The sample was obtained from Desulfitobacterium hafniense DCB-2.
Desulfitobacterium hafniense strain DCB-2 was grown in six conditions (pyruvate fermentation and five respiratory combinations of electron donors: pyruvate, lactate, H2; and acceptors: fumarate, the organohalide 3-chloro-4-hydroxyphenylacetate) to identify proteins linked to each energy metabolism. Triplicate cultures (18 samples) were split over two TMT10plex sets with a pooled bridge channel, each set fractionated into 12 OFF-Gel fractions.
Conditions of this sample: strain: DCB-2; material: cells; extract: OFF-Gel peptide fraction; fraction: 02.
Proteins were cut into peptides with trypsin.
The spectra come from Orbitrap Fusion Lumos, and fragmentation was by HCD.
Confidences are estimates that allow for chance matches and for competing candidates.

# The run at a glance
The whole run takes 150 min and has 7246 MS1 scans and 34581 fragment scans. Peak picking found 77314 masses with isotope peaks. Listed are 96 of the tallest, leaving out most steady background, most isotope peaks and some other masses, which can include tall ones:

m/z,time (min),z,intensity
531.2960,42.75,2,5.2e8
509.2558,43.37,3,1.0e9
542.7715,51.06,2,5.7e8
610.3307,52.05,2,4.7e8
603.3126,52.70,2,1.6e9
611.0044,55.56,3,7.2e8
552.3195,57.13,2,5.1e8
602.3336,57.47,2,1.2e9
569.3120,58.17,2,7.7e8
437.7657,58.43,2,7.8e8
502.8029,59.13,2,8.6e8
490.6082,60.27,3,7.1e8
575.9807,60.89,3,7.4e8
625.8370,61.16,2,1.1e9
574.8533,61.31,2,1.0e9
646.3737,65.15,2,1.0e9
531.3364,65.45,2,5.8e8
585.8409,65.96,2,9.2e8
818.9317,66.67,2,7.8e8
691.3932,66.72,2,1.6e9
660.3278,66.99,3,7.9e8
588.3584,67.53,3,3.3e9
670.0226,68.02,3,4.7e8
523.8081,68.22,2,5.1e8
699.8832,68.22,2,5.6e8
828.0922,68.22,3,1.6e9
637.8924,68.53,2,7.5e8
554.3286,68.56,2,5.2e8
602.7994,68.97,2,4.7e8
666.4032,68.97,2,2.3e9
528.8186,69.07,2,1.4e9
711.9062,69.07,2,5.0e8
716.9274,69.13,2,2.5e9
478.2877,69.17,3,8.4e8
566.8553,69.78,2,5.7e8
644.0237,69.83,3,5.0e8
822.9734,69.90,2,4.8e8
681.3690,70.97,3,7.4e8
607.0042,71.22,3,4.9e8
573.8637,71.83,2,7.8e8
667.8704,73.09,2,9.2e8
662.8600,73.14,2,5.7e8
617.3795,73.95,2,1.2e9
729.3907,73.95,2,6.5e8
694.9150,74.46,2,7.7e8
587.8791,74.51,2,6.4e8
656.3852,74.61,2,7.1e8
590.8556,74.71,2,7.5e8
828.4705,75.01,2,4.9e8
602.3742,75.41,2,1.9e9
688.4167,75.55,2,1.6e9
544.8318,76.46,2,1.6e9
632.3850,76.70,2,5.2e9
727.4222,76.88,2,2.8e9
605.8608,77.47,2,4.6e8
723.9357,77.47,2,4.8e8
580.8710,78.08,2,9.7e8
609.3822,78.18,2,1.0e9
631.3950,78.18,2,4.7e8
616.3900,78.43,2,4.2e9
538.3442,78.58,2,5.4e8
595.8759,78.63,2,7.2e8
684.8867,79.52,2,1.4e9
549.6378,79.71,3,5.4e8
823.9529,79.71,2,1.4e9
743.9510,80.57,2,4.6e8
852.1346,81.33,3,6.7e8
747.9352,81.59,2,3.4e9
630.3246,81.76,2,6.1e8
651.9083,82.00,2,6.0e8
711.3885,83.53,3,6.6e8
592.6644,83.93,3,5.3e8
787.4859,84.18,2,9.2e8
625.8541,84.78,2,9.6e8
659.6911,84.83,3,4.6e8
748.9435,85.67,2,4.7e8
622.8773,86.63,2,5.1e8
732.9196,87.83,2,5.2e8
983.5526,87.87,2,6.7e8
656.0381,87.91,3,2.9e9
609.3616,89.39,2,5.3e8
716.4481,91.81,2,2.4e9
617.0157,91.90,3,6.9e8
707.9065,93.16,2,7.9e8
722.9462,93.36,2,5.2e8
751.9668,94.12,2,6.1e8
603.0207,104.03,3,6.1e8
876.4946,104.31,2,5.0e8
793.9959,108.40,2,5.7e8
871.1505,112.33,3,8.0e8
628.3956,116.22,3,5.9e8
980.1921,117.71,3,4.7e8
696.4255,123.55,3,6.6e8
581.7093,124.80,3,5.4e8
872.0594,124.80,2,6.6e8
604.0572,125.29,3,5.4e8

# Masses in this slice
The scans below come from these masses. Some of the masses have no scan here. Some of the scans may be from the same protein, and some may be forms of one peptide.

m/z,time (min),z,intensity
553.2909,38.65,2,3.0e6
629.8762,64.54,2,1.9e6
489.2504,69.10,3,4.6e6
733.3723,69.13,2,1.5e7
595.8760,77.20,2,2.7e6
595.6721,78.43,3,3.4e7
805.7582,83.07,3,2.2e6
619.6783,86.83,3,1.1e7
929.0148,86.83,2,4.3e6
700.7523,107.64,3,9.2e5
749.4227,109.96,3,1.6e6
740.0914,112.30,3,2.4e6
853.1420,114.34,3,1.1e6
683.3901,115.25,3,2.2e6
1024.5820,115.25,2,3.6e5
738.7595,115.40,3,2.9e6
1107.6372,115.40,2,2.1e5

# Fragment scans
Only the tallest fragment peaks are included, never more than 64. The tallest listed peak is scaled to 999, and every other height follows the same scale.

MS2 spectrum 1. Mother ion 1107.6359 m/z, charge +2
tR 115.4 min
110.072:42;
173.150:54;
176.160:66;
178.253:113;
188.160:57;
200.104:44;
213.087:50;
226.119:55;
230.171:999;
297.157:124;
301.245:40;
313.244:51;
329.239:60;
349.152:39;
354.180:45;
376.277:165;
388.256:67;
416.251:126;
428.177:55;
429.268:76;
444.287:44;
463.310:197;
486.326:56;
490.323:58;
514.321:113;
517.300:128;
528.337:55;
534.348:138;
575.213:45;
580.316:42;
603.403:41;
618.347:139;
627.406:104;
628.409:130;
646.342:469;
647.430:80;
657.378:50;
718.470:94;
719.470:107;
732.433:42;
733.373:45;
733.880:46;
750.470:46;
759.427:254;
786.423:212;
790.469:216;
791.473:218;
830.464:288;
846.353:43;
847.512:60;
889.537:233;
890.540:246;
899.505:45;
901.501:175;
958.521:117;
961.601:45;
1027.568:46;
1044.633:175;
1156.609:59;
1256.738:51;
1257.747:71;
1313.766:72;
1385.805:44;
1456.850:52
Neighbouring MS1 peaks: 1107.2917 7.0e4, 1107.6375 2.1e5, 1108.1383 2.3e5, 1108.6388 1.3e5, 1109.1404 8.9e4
Ion assignments: AAG internal (200.104); AGP internal (226.119); whole tag (230.171); PAQ internal (297.157); GPAQ internal (354.180); y1 (376.277); a1 (388.256); b1 (416.251); y2 (463.310); b2 (517.300); y3 (534.348); a3 (618.347); b3 (646.342); y4 (647.430); y5 (718.470); b4 (759.427); b5 (830.464); y6 (847.512); b6 (901.501); b7 (958.521); y10 (1256.738); y10 isotope (1257.747); y11 (1313.766)
Proposed peptides:
* (+229.16)-WTEIAAGPAQLEALASK(+229.16) 99%
Protein: Aliphatic sulfonates family ABC transporter, periplsmic ligand-binding protein (Dhaf_3641, B8FQX1)

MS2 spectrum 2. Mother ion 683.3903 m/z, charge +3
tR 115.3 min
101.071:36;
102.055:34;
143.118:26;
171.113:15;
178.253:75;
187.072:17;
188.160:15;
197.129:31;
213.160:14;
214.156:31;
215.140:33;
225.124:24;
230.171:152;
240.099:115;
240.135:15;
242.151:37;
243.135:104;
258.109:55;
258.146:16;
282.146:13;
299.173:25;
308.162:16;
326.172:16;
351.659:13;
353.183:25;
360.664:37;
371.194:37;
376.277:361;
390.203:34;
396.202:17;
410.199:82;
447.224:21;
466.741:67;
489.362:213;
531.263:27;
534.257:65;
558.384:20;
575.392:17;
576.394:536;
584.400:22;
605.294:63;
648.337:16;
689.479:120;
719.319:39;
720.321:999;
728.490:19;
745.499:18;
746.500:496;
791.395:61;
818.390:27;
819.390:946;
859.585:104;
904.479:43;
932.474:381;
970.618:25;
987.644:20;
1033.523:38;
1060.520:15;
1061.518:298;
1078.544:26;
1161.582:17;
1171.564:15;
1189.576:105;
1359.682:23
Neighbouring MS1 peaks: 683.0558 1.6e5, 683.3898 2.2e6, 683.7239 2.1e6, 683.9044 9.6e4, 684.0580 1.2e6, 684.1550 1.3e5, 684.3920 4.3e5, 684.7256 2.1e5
Ion assignments: Imm-Q (101.071); Imm-E (102.055); LG-CO internal (143.118); LG internal (171.113); AD internal (187.072); VL internal (213.160); QL-CO internal (214.156); LE-CO internal (215.140); LE-H2O internal (225.124); whole tag (230.171); EQ-H2O internal (240.099); GIS-H2O internal (240.135); QL internal (242.151); LE internal (243.135); EQ internal (258.109); GIS internal (258.146); QLG internal (299.173); LEQ-H2O internal (353.183); LEQ internal (371.194); y1 (376.277); b1 (390.203); b2 (447.224); y2 (489.362); b3 (534.257); y3-H2O (558.384); y3 (576.394); b4 (605.294); y4 (689.479); b5 (720.321); y5-H2O (728.490); y5 (746.500); a6 (791.395); b6 (819.390); y6 (859.585); a7 (904.479); b7 (932.474); y7-NH3 (970.618); y7 (987.644); a8 (1033.523); b8 (1061.518); a9 (1161.582); b9-H2O (1171.564); b9 (1189.576); b11 (1359.682)
Proposed peptides:
* (+229.16)-C(+57.02)GSADVLEQLGISLK(+229.16) 99%
Protein: Anthranilate phosphoribosyltransferase (trpD, B8FVH5)

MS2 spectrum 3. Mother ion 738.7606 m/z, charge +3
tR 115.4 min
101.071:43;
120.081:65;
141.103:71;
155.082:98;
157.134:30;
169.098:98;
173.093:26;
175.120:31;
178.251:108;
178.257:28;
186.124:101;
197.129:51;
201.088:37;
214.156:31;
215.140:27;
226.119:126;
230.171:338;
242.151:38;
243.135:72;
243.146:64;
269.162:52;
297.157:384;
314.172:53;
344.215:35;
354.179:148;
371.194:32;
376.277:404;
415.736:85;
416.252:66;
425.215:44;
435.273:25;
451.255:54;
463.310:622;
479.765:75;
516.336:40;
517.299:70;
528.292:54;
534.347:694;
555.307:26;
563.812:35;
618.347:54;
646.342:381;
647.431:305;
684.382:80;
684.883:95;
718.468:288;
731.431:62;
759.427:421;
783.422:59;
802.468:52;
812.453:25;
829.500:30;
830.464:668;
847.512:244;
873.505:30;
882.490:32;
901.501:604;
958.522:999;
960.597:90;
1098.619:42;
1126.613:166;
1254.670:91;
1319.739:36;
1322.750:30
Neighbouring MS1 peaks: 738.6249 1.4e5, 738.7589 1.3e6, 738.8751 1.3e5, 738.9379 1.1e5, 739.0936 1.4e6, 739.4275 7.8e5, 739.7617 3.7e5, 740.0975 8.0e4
Same neutral mass as scan 1, in a different charge state and at about the same time. The peaks in common include that scan's b6, b7, y1, y2, y3, y4, y5 and y6.
Ion assignments: Imm-Q (101.071); PA-CO internal (141.103); GP internal (155.082); PA internal (169.098); EA-CO internal (173.093); EA internal (201.088); QL-CO internal (214.156); EI-CO internal (215.140); AGP internal (226.119); whole tag (230.171); QL internal (242.151); EI internal (243.135); PAQ internal (297.157); EIA internal (314.172); GPAQ internal (354.179); QLE internal (371.194); y1 (376.277); b1 (416.252); y2 (463.310); y3-H2O (516.336); b2 (517.299); y3 (534.347); a3 (618.347); b3 (646.342); y4 (647.431); y5 (718.468); a4 (731.431); b4 (759.427); a5 (802.468); b5-H2O (812.453); y6-H2O (829.500); b5 (830.464); y6 (847.512); a6 (873.505); b6 (901.501); b7 (958.522); y7 (960.597); a9 (1098.619); b9 (1126.613); b10 (1254.670)
Proposed peptides:
* (+229.16)-WTEIAAGPAQLEALASK(+229.16) 99%
Protein: Aliphatic sulfonates family ABC transporter, periplsmic ligand-binding protein (Dhaf_3641, B8FQX1)

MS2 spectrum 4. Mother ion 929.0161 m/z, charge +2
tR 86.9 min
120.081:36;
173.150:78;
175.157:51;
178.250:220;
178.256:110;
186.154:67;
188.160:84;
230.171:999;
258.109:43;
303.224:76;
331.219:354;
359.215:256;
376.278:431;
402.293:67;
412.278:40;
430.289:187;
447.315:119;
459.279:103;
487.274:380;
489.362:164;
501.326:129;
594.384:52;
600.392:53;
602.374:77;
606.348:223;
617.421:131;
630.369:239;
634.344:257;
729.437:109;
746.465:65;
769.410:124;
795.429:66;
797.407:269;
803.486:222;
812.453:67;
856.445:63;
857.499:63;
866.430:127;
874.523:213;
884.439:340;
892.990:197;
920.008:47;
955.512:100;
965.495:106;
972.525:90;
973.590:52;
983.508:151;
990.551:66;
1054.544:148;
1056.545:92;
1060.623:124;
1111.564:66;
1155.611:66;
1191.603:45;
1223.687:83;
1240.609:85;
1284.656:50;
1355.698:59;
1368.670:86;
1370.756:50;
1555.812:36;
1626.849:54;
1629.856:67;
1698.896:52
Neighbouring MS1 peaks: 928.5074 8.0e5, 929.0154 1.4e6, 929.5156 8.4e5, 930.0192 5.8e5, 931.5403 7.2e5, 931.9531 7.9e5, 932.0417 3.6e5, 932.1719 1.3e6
Ion assignments: Imm-F (120.081); whole tag (230.171); EQ internal (258.109); a1 (331.219); b1 (359.215); y1 (376.278); a2 (459.279); b2 (487.274); y2 (489.362); y3-NH3 (600.392); a3 (606.348); y3 (617.421); b3 (634.344); y4-NH3 (729.437); y4 (746.465); a4 (769.410); b4 (797.407); y5 (803.486); a5 (856.445); y6-NH3 (857.499); b5-H2O (866.430); y6 (874.523); b5 (884.439); precursor-H2O++ (920.008); a6 (955.512); b6-H2O (965.495); y7 (973.590); b6 (983.508); b7 (1054.544); y8 (1060.623); b8 (1111.564); y9 (1223.687); b9 (1240.609); b10 (1368.670); y10 (1370.756)
Proposed peptides:
* (+229.16)-EQFYSVAGEQLK(+229.16) 99%
Protein: Aliphatic sulfonates family ABC transporter, periplsmic ligand-binding protein (Dhaf_3641, B8FQX1)

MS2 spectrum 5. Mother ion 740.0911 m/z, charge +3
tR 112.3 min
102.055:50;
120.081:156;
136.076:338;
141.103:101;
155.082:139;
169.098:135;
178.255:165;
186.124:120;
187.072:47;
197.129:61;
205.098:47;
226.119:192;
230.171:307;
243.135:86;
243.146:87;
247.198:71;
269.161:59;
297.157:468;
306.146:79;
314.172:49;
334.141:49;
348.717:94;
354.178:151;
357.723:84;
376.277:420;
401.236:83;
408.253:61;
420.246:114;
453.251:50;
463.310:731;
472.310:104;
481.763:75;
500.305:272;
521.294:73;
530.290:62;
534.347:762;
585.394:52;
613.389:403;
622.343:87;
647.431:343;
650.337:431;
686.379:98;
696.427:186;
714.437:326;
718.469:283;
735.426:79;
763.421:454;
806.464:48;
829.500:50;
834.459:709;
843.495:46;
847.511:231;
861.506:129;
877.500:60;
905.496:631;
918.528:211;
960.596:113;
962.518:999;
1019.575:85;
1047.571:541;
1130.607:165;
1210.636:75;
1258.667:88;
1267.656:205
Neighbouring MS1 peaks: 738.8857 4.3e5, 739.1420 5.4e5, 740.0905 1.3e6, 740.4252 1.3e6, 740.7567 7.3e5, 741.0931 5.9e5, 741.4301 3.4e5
Relative to scan 3, this peptide measures about 3.99 Da heavier. Shared peaks include that scan's y1, y2, y3, y4, y5, y6 and y7. Moved by the same mass: scan 3's b1 to 420.246, b2 to 521.294, b3 to 650.337, b4 to 763.421, b5 to 834.459.
Ion assignments: Imm-E (102.055); PA-CO internal (141.103); GP internal (155.082); PA internal (169.098); AGP internal (226.119); whole tag (230.171); EI internal (243.135); PAQ internal (297.157); EIA internal (314.172); GPAQ internal (354.178); y1 (376.277); b1 (420.246); y2 (463.310); b2 (521.294); y3 (534.347); a3 (622.343); y4 (647.431); b3 (650.337); y5 (718.469); a4 (735.426); b4 (763.421); a5 (806.464); y6-H2O (829.500); b5 (834.459); y6 (847.511); a6 (877.500); b6 (905.496); y7 (960.596); b7 (962.518); b9 (1130.607); b10 (1258.667)
Proposed peptides:
* (+229.16)-W(+3.99)TEIAAGPAQLEALASK(+229.16) 90%
Protein: Aliphatic sulfonates family ABC transporter, periplsmic ligand-binding protein (Dhaf_3641, B8FQX1)

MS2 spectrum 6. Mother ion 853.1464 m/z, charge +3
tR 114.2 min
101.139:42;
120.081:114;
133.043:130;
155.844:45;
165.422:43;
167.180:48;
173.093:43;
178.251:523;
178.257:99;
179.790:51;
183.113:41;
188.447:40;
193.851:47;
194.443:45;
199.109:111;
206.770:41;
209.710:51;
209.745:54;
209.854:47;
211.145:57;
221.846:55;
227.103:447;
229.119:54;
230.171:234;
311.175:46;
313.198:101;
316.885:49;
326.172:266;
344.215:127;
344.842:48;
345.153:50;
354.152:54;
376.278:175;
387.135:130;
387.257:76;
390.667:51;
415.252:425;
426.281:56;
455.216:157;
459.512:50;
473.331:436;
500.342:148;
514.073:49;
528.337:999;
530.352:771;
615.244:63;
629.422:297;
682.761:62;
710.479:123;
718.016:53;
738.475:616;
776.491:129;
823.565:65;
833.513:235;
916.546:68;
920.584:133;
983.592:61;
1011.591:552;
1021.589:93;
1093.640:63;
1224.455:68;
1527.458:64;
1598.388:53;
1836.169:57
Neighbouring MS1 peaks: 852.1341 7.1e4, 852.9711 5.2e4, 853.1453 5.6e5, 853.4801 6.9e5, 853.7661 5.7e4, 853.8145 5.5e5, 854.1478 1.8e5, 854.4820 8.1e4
Ion assignments: Imm-F (120.081); Imm-C(cam) (133.043); PE-CO internal (199.109); LP internal (211.145); PE internal (227.103); EV internal (229.119); whole tag (230.171); PEV internal (326.172); b1 (344.215); y1 (376.278); C(+57.02)PE internal (387.135); a2 (387.257); b2 (415.252); PEVE internal (455.216); y2 (473.331); a3 (500.342); b3 (528.337); y3 (530.352); y4 (629.422); a5 (710.479); b5 (738.475); y5 (776.491); y6 (833.513); y7-H2O (916.546); a7 (983.592); b7 (1011.591); y8 (1021.589)
Proposed peptides:
* (+229.16)-NALPLLC(+57.02)PEVEASTGFVGPK(+229.16) 99%
Protein: Uncharacterized protein (Dhaf_4840, B8FZ83)

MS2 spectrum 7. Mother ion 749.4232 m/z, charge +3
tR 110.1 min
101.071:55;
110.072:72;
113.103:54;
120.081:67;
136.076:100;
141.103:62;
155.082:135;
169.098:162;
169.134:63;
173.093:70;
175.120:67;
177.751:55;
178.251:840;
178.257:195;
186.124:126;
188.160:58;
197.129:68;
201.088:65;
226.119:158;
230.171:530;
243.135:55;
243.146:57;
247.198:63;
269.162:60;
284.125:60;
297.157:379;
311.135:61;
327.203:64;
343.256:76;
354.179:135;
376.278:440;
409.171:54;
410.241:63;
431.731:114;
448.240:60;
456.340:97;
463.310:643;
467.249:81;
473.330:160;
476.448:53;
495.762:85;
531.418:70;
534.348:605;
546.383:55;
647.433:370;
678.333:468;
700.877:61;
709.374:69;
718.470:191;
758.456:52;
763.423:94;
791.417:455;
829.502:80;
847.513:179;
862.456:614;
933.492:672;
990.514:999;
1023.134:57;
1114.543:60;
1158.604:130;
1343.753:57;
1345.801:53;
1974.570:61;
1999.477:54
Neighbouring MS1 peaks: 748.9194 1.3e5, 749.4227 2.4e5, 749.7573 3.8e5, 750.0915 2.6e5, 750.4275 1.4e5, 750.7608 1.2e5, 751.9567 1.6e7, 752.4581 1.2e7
Against scan 3, the neutral mass is about 31.99 Da heavier. The peaks in common include that scan's y1, y2, y3, y4, y5 and y6. Shifted by that mass: that scan's b1 to 448.240, b3 to 678.333, b4 to 791.417, b5 to 862.456, b6 to 933.492.
Ion assignments: Imm-Q (101.071); PA-CO internal (141.103); GP internal (155.082); PA internal (169.098); EA-CO internal (173.093); EA internal (201.088); AGP internal (226.119); whole tag (230.171); EI internal (243.135); PAQ internal (297.157); GPAQ internal (354.179); y1 (376.278); PAQL internal (410.241); b1 (448.240); y2 (463.310); y3 (534.348); y4 (647.433); b3 (678.333); y5 (718.470); a4 (763.423); b4 (791.417); y6-H2O (829.502); y6 (847.513); b5 (862.456); b6 (933.492); b7 (990.514); b9 (1158.604)
Proposed peptides:
* (+229.16)-W(+31.99)TEIAAGPAQLEALASK(+229.16) 90%
Protein: Aliphatic sulfonates family ABC transporter, periplsmic ligand-binding protein (Dhaf_3641, B8FQX1)

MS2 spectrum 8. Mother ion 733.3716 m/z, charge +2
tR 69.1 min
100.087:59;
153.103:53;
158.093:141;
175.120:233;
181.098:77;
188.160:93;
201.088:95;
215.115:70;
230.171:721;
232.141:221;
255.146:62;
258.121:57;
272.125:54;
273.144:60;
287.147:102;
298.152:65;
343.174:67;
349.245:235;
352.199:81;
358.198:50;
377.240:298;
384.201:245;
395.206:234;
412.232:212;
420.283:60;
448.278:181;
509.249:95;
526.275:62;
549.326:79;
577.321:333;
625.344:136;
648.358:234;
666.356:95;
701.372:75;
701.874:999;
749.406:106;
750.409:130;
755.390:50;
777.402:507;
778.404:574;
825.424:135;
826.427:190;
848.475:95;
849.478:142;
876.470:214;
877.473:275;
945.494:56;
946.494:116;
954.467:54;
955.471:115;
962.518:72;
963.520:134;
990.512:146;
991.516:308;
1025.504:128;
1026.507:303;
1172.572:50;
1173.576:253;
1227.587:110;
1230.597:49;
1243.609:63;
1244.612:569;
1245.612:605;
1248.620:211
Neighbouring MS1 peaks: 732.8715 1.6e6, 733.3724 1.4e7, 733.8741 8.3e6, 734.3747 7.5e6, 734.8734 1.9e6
Ion assignments: y1-NH3 (158.093); y1 (175.120); y2-NH3 (215.115); whole tag (230.171); y2 (232.141); AEA internal (272.125); a1 (349.245); b1 (377.240); y4-CH4SO (412.232); a2 (420.283); b2 (448.278); y5-CH4SO (526.275); a3 (549.326); b3 (577.321); y6-CH4SO (625.344); b4 (648.358); precursor-CH4SO++ (701.372); a5 (749.406); b5 (777.402); y8-CH4SO (825.424); a6 (848.475); b6 (876.470); y9-CH4SO (954.467); a7 (962.518); b7 (990.512); y10-CH4SO (1025.504)
Proposed peptides:
* (+229.16)-FAEAEVNPM(+15.99)GR 99%
Protein: DNA topoisomerase (ATP-hydrolyzing) (Dhaf_2677, B8FW91)

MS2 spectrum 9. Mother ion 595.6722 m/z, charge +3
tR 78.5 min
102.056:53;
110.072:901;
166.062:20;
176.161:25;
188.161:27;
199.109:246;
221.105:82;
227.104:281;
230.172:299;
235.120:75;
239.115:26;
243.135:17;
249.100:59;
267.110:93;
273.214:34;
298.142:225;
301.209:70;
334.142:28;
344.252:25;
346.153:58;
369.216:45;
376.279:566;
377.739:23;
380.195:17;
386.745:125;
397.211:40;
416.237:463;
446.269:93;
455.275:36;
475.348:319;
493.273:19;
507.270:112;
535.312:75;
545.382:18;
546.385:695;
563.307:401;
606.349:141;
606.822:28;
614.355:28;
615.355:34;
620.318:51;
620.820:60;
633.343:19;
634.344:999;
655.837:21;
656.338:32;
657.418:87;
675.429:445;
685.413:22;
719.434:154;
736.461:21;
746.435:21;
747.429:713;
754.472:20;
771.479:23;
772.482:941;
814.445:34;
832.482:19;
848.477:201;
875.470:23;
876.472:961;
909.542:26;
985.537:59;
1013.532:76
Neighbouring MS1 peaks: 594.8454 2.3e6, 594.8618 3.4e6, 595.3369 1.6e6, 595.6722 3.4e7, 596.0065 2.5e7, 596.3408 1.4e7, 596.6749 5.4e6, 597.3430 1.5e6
Ion assignments: Imm-E (102.056); Imm-H (110.072); PE-CO internal (199.109); PE internal (227.104); whole tag (230.172); HP internal (235.120); EH-CO internal (239.115); LE internal (243.135); EH-H2O internal (249.100); EH internal (267.110); a1 (273.214); PEA internal (298.142); b1 (301.209); DFA internal (334.142); y1 (376.279); y5-H2O++ (377.739); LEH internal (380.195); y5++ (386.745); PEAV internal (397.211); b2 (416.237); y6-H2O++ (446.269); y6++ (455.275); y2 (475.348); b7++ (507.270); a3 (535.312); y3 (546.385); b3 (563.307); a4 (606.349); b9++ (620.318); b9++ isotope (620.820); b4 (634.344); b10++ (655.837); b10++ isotope (656.338); y4-H2O (657.418); y4 (675.429); a5 (719.434); b5 (747.429); y5-H2O (754.472); y5 (772.482); a6 (848.477); b6 (876.472); y6 (909.542); a7 (985.537); b7 (1013.532)
Proposed peptides:
* (+229.16)-ADFALEHPEAVK(+229.16) 99%
Protein: Aliphatic sulfonates family ABC transporter, periplsmic ligand-binding protein (Dhaf_3641, B8FQX1)

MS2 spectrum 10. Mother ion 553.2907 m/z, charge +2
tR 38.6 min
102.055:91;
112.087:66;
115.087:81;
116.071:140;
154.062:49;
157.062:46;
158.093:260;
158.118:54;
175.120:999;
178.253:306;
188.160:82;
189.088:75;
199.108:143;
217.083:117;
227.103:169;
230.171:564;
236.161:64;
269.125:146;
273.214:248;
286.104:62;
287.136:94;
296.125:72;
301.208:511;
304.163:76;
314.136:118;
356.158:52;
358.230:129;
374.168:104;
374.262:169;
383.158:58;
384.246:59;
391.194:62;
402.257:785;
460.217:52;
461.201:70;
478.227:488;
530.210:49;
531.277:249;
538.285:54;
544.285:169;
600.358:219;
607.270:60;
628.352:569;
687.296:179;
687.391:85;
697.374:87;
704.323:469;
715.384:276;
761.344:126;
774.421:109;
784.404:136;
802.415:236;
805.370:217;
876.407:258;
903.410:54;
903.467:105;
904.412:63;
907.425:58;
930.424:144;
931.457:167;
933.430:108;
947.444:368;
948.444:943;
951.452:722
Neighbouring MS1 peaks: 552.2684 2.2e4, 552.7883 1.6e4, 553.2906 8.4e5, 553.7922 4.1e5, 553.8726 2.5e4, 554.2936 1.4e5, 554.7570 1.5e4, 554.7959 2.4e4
Ion assignments: Imm-E (102.055); Imm-R-NH3 (112.087); y1-NH3 (158.093); y1 (175.120); ES-CO internal (189.088); TP internal (199.108); ES internal (217.083); PE internal (227.103); whole tag (230.171); a1 (273.214); y2-NH3 (287.136); PES-H2O internal (296.125); b1 (301.208); y2 (304.163); PES internal (314.136); y3-NH3 (374.168); a2 (374.262); b2-H2O (384.246); y3 (391.194); b2 (402.257); y4-H2O (460.217); y4-NH3 (461.201); y4 (478.227); PESSE internal (530.210); precursor-H2O++ (544.285); a4 (600.358); y5 (607.270); b4 (628.352); y6-NH3 (687.296); a5 (687.391); b5-H2O (697.374); y6 (704.323); b5 (715.384); a6 (774.421); b6-H2O (784.404); b6 (802.415); y7 (805.370); a7 (903.467); b7 (931.457)
Proposed peptides:
* (+229.16)-ATPESSER 99%
Protein: Anthranilate phosphoribosyltransferase (trpD, B8FVH5)

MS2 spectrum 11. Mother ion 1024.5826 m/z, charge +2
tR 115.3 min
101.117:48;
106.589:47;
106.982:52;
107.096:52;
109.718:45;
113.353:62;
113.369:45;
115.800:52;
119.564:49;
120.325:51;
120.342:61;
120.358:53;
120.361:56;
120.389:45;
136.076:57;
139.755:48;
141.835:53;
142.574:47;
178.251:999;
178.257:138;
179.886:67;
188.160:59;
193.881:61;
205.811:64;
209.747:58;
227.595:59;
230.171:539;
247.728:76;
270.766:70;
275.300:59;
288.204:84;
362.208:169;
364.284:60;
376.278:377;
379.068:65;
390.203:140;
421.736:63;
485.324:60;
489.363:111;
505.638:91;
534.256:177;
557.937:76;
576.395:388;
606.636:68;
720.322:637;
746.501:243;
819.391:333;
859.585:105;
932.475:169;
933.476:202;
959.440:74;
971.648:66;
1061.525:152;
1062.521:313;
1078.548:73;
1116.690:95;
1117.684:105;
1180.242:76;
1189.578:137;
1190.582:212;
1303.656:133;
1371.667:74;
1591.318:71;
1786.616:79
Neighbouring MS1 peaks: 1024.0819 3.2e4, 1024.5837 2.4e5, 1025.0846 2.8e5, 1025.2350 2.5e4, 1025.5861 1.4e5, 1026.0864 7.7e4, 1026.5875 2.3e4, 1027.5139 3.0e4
The same neutral mass as scan 2, in a different charge state and at about the same time. The peaks in common include scan 2's b7, b8, b9, y1, y2, y3, y5 and y6.
Ion assignments: whole tag (230.171); a1 (362.208); y1 (376.278); b1 (390.203); y7-H2O++ (485.324); y2 (489.363); b3 (534.256); y3 (576.395); b5 (720.322); y5 (746.501); b6 (819.391); y6 (859.585); b7 (932.475); b8 (1061.525); y8 (1116.690); y8 isotope (1117.684); b9 (1189.578)
Proposed peptides:
* (+229.16)-C(+57.02)GSADVLEQLGISLK(+229.16) 99%
Protein: Anthranilate phosphoribosyltransferase (trpD, B8FVH5)

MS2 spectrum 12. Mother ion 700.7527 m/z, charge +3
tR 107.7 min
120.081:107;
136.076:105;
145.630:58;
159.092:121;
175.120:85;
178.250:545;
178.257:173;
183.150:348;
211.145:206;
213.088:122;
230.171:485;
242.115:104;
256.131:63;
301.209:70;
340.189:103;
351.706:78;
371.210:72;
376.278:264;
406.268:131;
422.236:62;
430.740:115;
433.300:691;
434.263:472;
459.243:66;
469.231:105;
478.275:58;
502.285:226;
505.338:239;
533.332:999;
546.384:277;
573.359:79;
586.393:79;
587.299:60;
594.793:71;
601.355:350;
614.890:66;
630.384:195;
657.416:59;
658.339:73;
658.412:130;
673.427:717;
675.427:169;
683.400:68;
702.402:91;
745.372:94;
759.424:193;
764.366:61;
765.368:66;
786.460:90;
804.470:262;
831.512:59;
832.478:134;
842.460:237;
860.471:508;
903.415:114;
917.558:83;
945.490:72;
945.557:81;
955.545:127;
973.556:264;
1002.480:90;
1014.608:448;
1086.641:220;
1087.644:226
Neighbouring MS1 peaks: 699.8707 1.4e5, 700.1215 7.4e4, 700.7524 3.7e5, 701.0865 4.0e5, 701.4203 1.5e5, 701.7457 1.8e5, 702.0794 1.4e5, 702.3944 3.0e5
Ion assignments: whole tag (230.171); b1 (301.209); PIE internal (340.189); y1 (376.278); y2 (433.300); PIEE internal (469.231); b3 (502.285); y3 (546.384); a4 (573.359); b4 (601.355); y4-H2O (657.416); y4 (675.427); b5 (702.402); b6 (759.424); y5-H2O (786.460); y5 (804.470); a7 (832.478); b7-H2O (842.460); b7 (860.471); y6 (917.558); a8 (945.557); b8-H2O (955.545); b8 (973.556); y7 (1014.608); b9 (1086.641); b9 isotope (1087.644)
Proposed peptides:
* (+229.16)-ASNVTGTLLPIEEIGK(+229.16) 99%
Protein: cysteine desulfurase (Dhaf_1219, B8G161)

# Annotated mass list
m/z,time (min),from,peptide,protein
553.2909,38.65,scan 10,(+229.16)-ATPESSER,trpD
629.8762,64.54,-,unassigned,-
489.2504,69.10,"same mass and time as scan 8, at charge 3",(+229.16)-FAEAEVNPM(+15.99)GR,DNA topoisomerase (ATP-hydrolyzing) (B8FW91)
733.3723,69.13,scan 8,(+229.16)-FAEAEVNPM(+15.99)GR,DNA topoisomerase (ATP-hydrolyzing) (B8FW91)
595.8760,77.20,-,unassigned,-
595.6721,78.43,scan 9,(+229.16)-ADFALEHPEAVK(+229.16),"Aliphatic sulfonates family ABC transporter, periplsmic ligand-binding protein (B8FQX1)"
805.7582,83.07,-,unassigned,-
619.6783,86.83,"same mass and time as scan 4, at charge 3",(+229.16)-EQFYSVAGEQLK(+229.16),"Aliphatic sulfonates family ABC transporter, periplsmic ligand-binding protein (B8FQX1)"
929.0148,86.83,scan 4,(+229.16)-EQFYSVAGEQLK(+229.16),"Aliphatic sulfonates family ABC transporter, periplsmic ligand-binding protein (B8FQX1)"
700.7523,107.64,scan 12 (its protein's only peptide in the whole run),(+229.16)-ASNVTGTLLPIEEIGK(+229.16),cysteine desulfurase (B8G161) (rests on one peptide)
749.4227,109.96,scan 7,(+229.16)-W(+31.99)TEIAAGPAQLEALASK(+229.16),"Aliphatic sulfonates family ABC transporter, periplsmic ligand-binding protein (B8FQX1)"
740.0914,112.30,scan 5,(+229.16)-W(+3.99)TEIAAGPAQLEALASK(+229.16),"Aliphatic sulfonates family ABC transporter, periplsmic ligand-binding protein (B8FQX1)"
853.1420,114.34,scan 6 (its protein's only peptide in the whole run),(+229.16)-NALPLLC(+57.02)PEVEASTGFVGPK(+229.16),Uncharacterized protein (B8FZ83) (rests on one peptide)
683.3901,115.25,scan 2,(+229.16)-C(+57.02)GSADVLEQLGISLK(+229.16),trpD
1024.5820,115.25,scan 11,(+229.16)-C(+57.02)GSADVLEQLGISLK(+229.16),trpD
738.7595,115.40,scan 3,(+229.16)-WTEIAAGPAQLEALASK(+229.16),"Aliphatic sulfonates family ABC transporter, periplsmic ligand-binding protein (B8FQX1)"
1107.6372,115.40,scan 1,(+229.16)-WTEIAAGPAQLEALASK(+229.16),"Aliphatic sulfonates family ABC transporter, periplsmic ligand-binding protein (B8FQX1)"

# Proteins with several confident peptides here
- Scans 1, 3, 4, 5, 7 and 9: 3 peptides of Aliphatic sulfonates family ABC transporter, periplsmic ligand-binding protein (Dhaf_3641, B8FQX1). These scans cover residues 78-94, 235-246 and 264-275 of its 333 residues.
- Scans 2, 10 and 11: 2 peptides of Anthranilate phosphoribosyltransferase (trpD, B8FVH5). These scans cover residues 120-142 of its 336 residues.